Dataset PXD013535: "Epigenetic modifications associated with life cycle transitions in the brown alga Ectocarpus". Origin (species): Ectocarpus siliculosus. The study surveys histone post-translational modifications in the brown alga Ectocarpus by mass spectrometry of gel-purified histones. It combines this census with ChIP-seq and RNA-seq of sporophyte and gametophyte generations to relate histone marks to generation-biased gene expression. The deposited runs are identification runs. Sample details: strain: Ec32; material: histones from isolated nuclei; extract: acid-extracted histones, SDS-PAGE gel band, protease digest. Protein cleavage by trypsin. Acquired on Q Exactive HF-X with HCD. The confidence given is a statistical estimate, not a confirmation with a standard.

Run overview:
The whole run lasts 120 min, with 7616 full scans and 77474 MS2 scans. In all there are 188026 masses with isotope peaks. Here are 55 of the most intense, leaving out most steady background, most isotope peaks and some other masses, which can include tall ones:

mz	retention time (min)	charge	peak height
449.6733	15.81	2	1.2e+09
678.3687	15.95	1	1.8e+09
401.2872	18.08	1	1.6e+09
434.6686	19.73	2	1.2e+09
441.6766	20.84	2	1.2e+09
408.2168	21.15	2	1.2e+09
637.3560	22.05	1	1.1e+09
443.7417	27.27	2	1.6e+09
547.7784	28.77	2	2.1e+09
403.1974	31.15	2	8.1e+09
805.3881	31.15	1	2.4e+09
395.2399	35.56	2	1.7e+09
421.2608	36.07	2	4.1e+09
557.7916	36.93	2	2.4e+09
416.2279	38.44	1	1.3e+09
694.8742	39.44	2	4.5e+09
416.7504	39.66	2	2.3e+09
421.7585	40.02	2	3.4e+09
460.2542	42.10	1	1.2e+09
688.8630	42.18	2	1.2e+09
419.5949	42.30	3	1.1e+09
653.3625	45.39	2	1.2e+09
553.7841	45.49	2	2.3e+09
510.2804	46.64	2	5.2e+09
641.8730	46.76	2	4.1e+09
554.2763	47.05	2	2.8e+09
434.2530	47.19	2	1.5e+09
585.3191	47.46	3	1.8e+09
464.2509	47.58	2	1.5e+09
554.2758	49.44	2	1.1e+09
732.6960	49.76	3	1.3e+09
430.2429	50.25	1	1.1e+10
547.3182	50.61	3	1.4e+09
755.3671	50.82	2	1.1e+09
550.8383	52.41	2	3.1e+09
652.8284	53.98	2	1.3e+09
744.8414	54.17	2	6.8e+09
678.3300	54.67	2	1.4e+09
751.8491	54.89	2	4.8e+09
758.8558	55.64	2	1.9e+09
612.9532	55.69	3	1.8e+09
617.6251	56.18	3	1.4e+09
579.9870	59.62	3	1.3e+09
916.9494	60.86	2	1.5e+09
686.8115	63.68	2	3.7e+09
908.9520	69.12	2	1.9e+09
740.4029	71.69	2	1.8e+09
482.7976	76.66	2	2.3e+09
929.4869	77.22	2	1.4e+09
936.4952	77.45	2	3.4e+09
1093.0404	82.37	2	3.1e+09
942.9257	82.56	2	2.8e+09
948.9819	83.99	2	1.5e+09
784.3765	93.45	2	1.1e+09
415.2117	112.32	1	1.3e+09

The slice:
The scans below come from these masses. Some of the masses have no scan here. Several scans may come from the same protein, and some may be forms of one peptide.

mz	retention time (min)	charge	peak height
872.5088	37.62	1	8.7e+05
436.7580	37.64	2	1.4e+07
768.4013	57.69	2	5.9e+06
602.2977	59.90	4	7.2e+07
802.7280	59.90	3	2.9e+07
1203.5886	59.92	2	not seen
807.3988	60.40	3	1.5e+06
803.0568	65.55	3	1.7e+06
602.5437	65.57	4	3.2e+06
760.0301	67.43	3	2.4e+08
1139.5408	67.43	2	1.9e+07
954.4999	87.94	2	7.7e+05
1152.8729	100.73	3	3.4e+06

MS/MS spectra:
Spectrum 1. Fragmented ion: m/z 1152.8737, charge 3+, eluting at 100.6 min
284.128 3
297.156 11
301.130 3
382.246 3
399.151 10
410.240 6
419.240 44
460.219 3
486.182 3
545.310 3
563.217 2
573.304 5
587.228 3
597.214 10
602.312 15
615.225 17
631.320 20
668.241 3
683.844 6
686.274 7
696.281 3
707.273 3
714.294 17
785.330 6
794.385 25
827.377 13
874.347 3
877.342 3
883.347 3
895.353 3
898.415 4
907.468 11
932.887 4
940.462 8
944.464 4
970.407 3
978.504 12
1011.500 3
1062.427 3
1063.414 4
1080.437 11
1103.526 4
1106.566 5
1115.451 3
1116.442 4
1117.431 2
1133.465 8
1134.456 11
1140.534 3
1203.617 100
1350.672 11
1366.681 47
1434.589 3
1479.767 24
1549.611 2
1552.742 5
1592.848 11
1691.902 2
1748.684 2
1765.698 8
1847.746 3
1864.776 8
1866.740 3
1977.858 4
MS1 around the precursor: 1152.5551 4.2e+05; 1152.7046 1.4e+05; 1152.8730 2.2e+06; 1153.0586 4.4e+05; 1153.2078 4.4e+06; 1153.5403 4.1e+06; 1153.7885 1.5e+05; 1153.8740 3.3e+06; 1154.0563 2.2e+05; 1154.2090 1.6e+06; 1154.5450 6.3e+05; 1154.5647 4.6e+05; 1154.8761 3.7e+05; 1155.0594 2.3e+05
Interpretation: WNFDGSSTGQAPGEDSEVIIYPQAIYPDPFR - 0.99
Assigned peaks:
297.156  int. QAP
301.130  b2+
399.151  int. PGED
410.240  int. PQAI
419.240  y3+
460.219  int. YPQA
486.182  int. PGEDS
573.304  int. PQAIY
602.312  y10++
615.225  int. PGEDSE
631.320  y5+
683.844  y11++
707.273  b6+
794.385  y6+
877.342  b8-H2O+
895.353  b8+
907.468  y7+
978.504  y8+
1062.427  b10-H2O+
1063.414  b10-NH3+
1080.437  b10+
1106.566  y9+
1133.465  b11-H2O+
1134.456  b11-NH3+
1203.617  y10+
1366.681  y11+
1434.589  b14+
1479.767  y12+
1549.611  b15+
1592.848  y13+
1691.902  y14+
1748.684  b17-NH3+
1765.698  b17+
1847.746  b18-NH3+
1864.776  b18+
1977.858  b19+

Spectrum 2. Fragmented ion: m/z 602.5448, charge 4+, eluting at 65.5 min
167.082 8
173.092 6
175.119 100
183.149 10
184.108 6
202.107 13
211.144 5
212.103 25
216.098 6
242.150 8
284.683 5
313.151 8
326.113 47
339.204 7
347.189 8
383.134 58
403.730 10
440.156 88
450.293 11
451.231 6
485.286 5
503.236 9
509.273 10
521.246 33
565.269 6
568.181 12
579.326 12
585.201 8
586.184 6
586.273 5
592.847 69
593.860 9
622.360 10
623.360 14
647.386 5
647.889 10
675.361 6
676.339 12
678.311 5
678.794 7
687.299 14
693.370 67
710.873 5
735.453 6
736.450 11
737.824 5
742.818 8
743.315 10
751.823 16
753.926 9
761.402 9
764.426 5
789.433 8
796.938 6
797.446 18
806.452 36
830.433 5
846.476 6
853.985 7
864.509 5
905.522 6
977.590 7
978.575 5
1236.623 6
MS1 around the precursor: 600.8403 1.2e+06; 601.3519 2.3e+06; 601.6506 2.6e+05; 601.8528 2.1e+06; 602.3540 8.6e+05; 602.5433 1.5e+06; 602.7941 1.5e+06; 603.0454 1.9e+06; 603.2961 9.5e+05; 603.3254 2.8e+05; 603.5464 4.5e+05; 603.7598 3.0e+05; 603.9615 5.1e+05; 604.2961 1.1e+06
Interpretation: PNTSFSN[+0.9840]HTALSDEVLNEFRK - 0.90
Assigned peaks:
184.108  a2+
212.103  b2+
313.151  b3+
347.189  y5++
403.730  y6++
509.273  y8-NH3++
579.326  y4+
586.273  b11++
675.361  y11++
676.339  y5-NH3+
678.794  b13-NH3++
687.299  b13++
693.370  y5+
710.873  y12++
742.818  b14-H2O++
743.315  b14-NH3++
751.823  b14++
761.402  y13++
789.433  y6-NH3+
806.452  y6+
905.522  y7+
1236.623  y10+

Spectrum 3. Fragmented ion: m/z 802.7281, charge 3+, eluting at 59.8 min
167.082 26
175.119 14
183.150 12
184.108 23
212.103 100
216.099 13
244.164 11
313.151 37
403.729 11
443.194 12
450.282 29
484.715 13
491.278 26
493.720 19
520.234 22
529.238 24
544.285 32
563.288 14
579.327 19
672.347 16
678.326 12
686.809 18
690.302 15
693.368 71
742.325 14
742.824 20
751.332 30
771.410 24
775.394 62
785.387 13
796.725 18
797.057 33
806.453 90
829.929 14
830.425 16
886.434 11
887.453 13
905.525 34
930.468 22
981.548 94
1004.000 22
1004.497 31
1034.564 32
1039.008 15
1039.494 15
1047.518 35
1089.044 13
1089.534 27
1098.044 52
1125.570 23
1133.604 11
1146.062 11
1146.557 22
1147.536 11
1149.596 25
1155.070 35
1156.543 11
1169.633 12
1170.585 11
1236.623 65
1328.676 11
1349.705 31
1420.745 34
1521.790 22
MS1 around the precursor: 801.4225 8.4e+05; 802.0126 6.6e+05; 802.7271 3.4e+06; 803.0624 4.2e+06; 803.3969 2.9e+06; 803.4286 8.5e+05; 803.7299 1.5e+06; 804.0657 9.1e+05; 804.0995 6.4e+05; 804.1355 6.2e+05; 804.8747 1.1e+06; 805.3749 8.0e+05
Against scan 2, the neutral mass is about 0.99 Da lighter. Shared peaks include scan 2's b2+, b3+, y4+, y5+, y6+, y6++, y7+ and y10+. Shifted by that mass, divided by the ion's charge: that scan's b13++ to 686.809, b14++ to 751.332.
Interpretation: PNTSFSNHTALSDEVLNEFRK - 0.99
Assigned peaks:
184.108  a2+
212.103  b2+
216.099  int. NT
313.151  b3+
403.729  y6++
443.194  b8++
450.282  y3+
484.715  b9-H2O++
493.720  b9++
520.234  b10-H2O++
529.238  b10++
579.327  y4+
686.809  b13++
693.368  y5+
742.325  b14-H2O++
742.824  b14-NH3++
751.332  b14++
796.725  parent-H2O+++
797.057  parent-NH3+++
806.453  y6+
829.929  y14++
830.425  y14++ 13C
905.525  y7+
930.468  y16++
1004.000  y17++
1004.497  y17++ 13C
1034.564  y8+
1039.008  y18-NH3++
1047.518  y18++
1089.044  y19-H2O++
1089.534  y19-NH3++
1098.044  y19++
1146.062  y20-H2O++
1146.557  y20-NH3++
1149.596  y9+
1155.070  y20++
1236.623  y10+
1349.705  y11+
1420.745  y12+
1521.790  y13+

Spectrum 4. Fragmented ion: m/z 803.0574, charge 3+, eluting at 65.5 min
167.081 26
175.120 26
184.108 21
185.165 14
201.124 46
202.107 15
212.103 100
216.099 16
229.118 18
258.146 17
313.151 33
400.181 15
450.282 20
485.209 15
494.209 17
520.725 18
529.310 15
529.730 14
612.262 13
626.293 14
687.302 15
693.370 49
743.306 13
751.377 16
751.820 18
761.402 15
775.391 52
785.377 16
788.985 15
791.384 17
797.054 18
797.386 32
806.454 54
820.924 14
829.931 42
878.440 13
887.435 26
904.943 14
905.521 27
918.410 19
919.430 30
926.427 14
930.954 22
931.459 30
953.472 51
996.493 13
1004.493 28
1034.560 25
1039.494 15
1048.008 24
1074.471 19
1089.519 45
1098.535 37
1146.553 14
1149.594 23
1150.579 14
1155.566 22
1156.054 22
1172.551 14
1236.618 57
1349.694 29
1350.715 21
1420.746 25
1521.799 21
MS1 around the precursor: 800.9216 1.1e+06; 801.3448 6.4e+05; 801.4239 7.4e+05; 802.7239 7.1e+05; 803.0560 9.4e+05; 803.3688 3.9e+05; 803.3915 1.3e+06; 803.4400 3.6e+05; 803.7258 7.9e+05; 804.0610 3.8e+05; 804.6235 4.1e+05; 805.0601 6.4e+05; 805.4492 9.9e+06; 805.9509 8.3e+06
The same neutral mass as scan 2, in a different charge state and at about the same time. Shared peaks include that scan's b3+, b13++, b14++, y5+, y6+, y7+, y10+ and y13++.
Interpretation: PNTSFSN[+0.9840]HTALSDEVLNEFRK - 0.99
Assigned peaks:
184.108  a2+
201.124  int. LS
212.103  b2+
216.099  int. NT
229.118  int. EV
313.151  b3+
400.181  b4+
450.282  y3+
485.209  b9-H2O++
494.209  b9++
520.725  b10-H2O++
529.730  b10++
687.302  b13++
693.370  y5+
743.306  b14-NH3++
751.820  b14++
761.402  y13++
797.054  parent-H2O+++
797.386  parent-NH3+++
806.454  y6+
820.924  y14-H2O++
829.931  y14++
878.440  y15-H2O++
887.435  y15++
905.521  y7+
930.954  y16++
931.459  y16++ 13C
1004.493  y17++
1034.560  y8+
1039.494  y18-NH3++
1048.008  y18++
1089.519  y19-H2O++
1098.535  y19++
1146.553  y20-H2O++
1149.594  y9+
1155.566  y20++
1236.618  y10+
1349.694  y11+
1420.746  y12+
1521.799  y13+

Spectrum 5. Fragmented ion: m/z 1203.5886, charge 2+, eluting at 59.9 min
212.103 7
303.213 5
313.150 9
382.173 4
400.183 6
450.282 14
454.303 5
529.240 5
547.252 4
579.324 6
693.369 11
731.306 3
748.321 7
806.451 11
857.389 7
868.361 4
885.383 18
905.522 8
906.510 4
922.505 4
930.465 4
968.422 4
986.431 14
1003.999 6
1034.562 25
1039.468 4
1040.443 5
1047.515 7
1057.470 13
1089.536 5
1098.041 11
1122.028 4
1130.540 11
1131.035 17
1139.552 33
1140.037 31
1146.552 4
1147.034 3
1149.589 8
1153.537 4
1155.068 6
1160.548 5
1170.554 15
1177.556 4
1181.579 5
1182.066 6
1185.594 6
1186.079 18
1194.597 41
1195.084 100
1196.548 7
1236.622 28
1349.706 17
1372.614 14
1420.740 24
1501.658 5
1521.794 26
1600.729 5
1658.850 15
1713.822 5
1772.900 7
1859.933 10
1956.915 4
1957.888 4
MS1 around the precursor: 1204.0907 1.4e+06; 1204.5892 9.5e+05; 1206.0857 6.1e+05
Same neutral mass as scan 3, at another charge and at about the same time. The peaks in common include scan 3's y11+, y12+, y13+, y16++, y17++, y18++, y19++ and y20++.
Interpretation: PNTSFSNHTALSDEVLNEFRK - 0.99
Assigned peaks:
212.103  b2+
303.213  y2+
313.150  b3+
382.173  b4-H2O+
400.183  b4+
450.282  y3+
529.240  b10++
547.252  b5+
579.324  y4+
693.369  y5+
731.306  b7-NH3+
748.321  b7+
806.451  y6+
857.389  a8+
868.361  b8-NH3+
885.383  b8+
905.522  y7+
930.465  y16++
968.422  b9-H2O+
986.431  b9+
1003.999  y17++
1034.562  y8+
1039.468  b10-H2O+
1040.443  b10-NH3+
1047.515  y18++
1057.470  b10+
1089.536  y19-NH3++
1098.041  y19++
1122.028  b20-NH3++
1130.540  b20++
1131.035  b20++ 13C
1146.552  y20-NH3++
1149.589  y9+
1153.537  b11-NH3+
1155.068  y20++
1170.554  b11+
1195.084  parent-NH3++
1236.622  y10+
1349.706  y11+
1372.614  b13+
1420.740  y12+
1501.658  b14+
1521.794  y13+
1600.729  b15+
1658.850  y14+
1713.822  b16+
1772.900  y15+
1859.933  y16+

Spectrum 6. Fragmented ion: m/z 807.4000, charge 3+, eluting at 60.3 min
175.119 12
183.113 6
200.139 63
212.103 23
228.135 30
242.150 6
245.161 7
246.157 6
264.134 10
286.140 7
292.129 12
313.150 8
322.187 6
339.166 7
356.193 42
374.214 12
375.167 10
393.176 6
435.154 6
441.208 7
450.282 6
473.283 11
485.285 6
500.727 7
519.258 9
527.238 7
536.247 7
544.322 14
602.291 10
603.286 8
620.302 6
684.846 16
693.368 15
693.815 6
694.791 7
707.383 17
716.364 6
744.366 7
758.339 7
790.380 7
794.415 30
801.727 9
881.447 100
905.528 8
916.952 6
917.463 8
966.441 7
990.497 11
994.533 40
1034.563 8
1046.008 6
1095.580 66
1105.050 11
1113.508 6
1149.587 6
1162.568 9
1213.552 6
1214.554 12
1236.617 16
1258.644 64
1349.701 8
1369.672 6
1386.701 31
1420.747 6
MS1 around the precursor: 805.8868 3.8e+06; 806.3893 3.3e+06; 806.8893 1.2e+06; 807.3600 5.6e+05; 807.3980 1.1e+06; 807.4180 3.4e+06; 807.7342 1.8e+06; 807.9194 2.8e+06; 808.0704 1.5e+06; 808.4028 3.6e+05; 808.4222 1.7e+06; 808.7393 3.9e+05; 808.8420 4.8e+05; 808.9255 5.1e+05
Interpretation: unidentified

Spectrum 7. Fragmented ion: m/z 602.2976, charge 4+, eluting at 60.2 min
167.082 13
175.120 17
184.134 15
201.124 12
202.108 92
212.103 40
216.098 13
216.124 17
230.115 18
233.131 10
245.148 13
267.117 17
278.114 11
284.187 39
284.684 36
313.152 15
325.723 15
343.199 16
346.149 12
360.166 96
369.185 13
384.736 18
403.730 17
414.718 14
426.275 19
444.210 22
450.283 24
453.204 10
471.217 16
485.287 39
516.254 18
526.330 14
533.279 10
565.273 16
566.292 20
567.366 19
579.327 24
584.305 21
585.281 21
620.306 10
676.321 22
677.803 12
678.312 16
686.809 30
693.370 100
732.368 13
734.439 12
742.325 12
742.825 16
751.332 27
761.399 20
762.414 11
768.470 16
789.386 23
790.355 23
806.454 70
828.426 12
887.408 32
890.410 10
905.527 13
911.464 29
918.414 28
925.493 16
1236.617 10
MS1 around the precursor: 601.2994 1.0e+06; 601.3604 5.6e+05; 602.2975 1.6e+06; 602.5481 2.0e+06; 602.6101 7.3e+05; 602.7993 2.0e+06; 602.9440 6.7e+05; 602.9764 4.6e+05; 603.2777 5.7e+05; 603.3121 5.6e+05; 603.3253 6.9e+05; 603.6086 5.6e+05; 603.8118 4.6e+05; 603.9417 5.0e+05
The same neutral mass as scan 3, at another charge and at about the same time. Shared peaks include scan 3's b14++, y3+, y4+, y5+, y6+, y6++, y7+ and y10+.
Interpretation: PNTSFSNHTALSDEVLNEFRK - 0.99
Assigned peaks:
212.103  b2+
313.152  b3+
403.730  y6++
450.283  y3+
566.292  y9-H2O++
579.327  y4+
677.803  b13-H2O++
686.809  b13++
693.370  y5+
732.368  y19+++
742.325  b14-H2O++
742.825  b14-NH3++
751.332  b14++
761.399  y13++
806.454  y6+
905.527  y7+
1236.617  y10+

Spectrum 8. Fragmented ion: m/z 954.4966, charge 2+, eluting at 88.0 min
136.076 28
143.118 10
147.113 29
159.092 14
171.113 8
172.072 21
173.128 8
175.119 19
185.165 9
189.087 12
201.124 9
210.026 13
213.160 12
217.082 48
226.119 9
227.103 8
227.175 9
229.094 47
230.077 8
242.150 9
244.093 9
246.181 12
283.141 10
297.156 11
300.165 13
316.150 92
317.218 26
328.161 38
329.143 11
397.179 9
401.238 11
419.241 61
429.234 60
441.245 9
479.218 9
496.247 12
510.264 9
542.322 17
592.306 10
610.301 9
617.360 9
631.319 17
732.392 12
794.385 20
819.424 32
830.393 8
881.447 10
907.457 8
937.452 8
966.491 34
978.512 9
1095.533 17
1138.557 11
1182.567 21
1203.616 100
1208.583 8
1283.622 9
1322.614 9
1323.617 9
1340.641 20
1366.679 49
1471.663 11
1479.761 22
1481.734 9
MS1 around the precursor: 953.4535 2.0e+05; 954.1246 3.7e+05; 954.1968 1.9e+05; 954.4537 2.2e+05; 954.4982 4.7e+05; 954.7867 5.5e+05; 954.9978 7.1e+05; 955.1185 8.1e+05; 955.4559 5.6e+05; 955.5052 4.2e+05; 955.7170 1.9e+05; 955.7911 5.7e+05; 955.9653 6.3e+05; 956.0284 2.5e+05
Against scan 1, this peptide measures about 1548.62 Da lighter. Shared peaks include that scan's y3+, y5+, y6+, y8+, y10+, y11+ and y12+. Shifted by that mass: that scan's b17+ to 217.082 (b2+ here), b18+ to 316.150 (b3+ here), b19+ to 429.234 (b4+ here).
Interpretation: SEVIIYPQAIYPDPFR - 0.99
Assigned peaks:
136.076  imm(Y)
175.119  y1+
185.165  int. VI-CO
189.087  a2+
213.160  int. VI
217.082  b2+
226.119  int. PQ
227.175  int. II
297.156  int. PQA
316.150  b3+
401.238  a4+
419.241  y3+
429.234  b4+
542.322  b5+
631.319  y5+
794.385  y6+
978.512  y8+
1203.616  y10+
1366.679  y11+
1479.761  y12+

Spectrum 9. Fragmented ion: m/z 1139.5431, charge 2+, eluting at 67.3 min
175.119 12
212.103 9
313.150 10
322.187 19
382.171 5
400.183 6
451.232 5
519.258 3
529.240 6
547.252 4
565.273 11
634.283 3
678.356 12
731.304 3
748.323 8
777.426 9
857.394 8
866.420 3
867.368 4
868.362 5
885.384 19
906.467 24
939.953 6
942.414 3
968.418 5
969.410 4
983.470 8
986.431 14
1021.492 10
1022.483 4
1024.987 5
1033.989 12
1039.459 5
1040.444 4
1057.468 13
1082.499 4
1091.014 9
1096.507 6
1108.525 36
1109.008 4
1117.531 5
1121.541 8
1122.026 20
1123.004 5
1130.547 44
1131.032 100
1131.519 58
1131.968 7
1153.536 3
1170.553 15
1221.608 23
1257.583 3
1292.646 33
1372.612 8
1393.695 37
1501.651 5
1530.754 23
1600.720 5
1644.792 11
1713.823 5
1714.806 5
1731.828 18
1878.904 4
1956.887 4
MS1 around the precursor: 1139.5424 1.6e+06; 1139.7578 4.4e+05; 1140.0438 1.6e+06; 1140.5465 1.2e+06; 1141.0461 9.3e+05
Compared with scan 7, the neutral mass is about 128.09 Da lighter. Shared peaks include that scan's b2+ and b3+. Shifted by that mass: scan 7's y3+ to 322.187 (y2+ here), y4+ to 451.232 (y3+ here), y5+ to 565.273 (y4+ here), y6+ to 678.356 (y5+ here), y7+ to 777.426 (y6+ here).
Interpretation: PNTSFSNHTALSDEVLNEFR - 0.99
Assigned peaks:
175.119  y1+
212.103  b2+
313.150  b3+
322.187  y2+
382.171  b4-H2O+
400.183  b4+
451.232  y3+
519.258  a5+
529.240  b10++
547.252  b5+
565.273  y4+
634.283  b6+
678.356  y5+
731.304  b7-NH3+
748.323  b7+
777.426  y6+
857.394  a8+
866.420  y15++
867.368  b8-H2O+
868.362  b8-NH3+
885.384  b8+
906.467  y7+
939.953  y16++
968.418  b9-H2O+
969.410  b9-NH3+
983.470  y17++
986.431  b9+
1021.492  y8+
1024.987  y18-H2O++
1033.989  y18++
1039.459  b10-H2O+
1040.444  b10-NH3+
1057.468  b10+
1082.499  y19-NH3++
1091.014  y19++
1108.525  y9+
1131.032  parent-NH3++
1153.536  b11-NH3+
1170.553  b11+
1221.608  y10+
1257.583  b12+
1292.646  y11+
1372.612  b13+
1393.695  y12+
1501.651  b14+
1530.754  y13+
1600.720  b15+
1644.792  y14+
1714.806  y15-NH3+
1731.828  y15+
1878.904  y16+
1956.887  b18+

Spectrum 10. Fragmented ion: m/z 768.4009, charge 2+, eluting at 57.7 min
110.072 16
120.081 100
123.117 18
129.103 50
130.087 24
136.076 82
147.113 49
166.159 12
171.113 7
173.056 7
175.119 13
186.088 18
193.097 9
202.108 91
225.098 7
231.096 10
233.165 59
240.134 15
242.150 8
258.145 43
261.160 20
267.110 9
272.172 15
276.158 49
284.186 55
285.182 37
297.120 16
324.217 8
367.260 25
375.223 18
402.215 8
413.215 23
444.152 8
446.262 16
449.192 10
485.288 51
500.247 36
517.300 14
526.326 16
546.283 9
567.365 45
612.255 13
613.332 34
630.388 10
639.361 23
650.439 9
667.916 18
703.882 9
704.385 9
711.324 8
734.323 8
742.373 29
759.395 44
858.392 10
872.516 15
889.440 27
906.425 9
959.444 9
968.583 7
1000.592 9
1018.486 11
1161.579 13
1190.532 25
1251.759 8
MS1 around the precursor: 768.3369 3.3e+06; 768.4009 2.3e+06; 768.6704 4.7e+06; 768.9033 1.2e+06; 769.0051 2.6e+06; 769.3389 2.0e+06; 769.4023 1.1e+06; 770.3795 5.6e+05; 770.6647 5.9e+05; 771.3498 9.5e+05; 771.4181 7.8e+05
Interpretation: EEGGYKEIIAAVEK - 0.99
Assigned peaks:
129.103  y1-H2O+
130.087  y1-NH3+
136.076  imm(Y)
147.113  y1+
231.096  a2+
242.150  int. AAV
258.145  y2-H2O+
276.158  y2+
375.223  y3+
446.262  y4+
517.300  y5+
630.388  y6+
639.361  y12++
703.882  y13++
704.385  y13++ 13C
759.395  parent-H2O++
872.516  y8+
906.425  b8+
1000.592  y9+
1161.579  b11+

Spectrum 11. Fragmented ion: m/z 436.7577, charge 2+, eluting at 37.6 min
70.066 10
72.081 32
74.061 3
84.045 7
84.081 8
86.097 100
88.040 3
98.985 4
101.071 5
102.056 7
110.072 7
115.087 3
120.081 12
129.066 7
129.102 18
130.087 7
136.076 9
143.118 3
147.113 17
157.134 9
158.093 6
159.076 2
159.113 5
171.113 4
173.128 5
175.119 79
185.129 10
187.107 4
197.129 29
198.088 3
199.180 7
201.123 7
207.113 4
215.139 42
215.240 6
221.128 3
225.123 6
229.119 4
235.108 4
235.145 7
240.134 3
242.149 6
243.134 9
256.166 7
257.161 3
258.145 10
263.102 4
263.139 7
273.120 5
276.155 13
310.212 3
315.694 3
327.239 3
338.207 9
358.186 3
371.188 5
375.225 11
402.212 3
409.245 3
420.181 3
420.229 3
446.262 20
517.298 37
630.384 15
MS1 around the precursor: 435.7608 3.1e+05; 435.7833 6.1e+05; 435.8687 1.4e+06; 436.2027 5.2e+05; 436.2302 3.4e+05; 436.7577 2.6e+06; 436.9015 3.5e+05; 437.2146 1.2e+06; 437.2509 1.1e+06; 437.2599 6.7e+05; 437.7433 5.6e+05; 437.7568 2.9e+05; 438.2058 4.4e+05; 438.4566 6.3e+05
Compared with scan 10, this peptide measures about 663.29 Da lighter. Recurring here: that scan's y1+, y2+, y3+, y4+, y5+ and y6+. Moved by the same mass: scan 10's b8+ to 243.134 (b2+ here).
Interpretation: EIIAAVEK - 0.99
Assigned peaks:
72.081  imm(V)
84.045  imm(E-H2O)
84.081  imm(K-NH3)
86.097  imm(L/I)
102.056  a1+
129.102  y1-H2O+
130.087  y1-NH3+
143.118  int. AV-CO
147.113  y1+
157.134  int. IA-CO
171.113  int. AV
185.129  int. IA
201.123  int. VE-CO
215.139  a2+
225.123  b2-H2O+
229.119  int. VE
242.149  int. AAV
243.134  b2+
256.166  int. IAA
258.145  y2-H2O+
276.155  y2+
315.694  y6++
338.207  b3-H2O+
375.225  y3+
409.245  b4-H2O+
446.262  y4+
517.298  y5+
630.384  y6+

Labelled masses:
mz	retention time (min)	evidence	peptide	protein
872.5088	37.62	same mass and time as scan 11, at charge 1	EIIAAVEK	a variant or close relative of Glutamine synthetase (D7FPA6)
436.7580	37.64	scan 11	EIIAAVEK	a variant or close relative of Glutamine synthetase (D7FPA6)
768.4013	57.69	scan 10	EEGGYKEIIAAVEK	a variant or close relative of Glutamine synthetase (D7FPA6)
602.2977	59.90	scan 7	PNTSFSNHTALSDEVLNEFRK	Glutamine synthetase (D7FPA6)
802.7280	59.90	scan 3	PNTSFSNHTALSDEVLNEFRK	Glutamine synthetase (D7FPA6)
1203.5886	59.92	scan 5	PNTSFSNHTALSDEVLNEFRK	Glutamine synthetase (D7FPA6)
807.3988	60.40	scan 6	unassigned	-
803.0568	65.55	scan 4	PNTSFSN[+0.9840]HTALSDEVLNEFRK	Glutamine synthetase (D7FPA6)
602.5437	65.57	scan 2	PNTSFSN[+0.9840]HTALSDEVLNEFRK	Glutamine synthetase (D7FPA6)
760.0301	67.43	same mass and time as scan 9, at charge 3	PNTSFSNHTALSDEVLNEFR	Glutamine synthetase (D7FPA6)
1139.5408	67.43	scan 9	PNTSFSNHTALSDEVLNEFR	Glutamine synthetase (D7FPA6)
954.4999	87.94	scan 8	SEVIIYPQAIYPDPFR	a variant or close relative of Glutamine synthetase (D7FPA6)
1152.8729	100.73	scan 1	WNFDGSSTGQAPGEDSEVIIYPQAIYPDPFR	a variant or close relative of Glutamine synthetase (D7FPA6)

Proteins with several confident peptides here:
- Scans 1, 2, 3, 4, 5, 7, 8, 9, 10 and 11: 6 peptides of Glutamine synthetase (Esi_0188_0004, D7FPA6) or of its close relatives.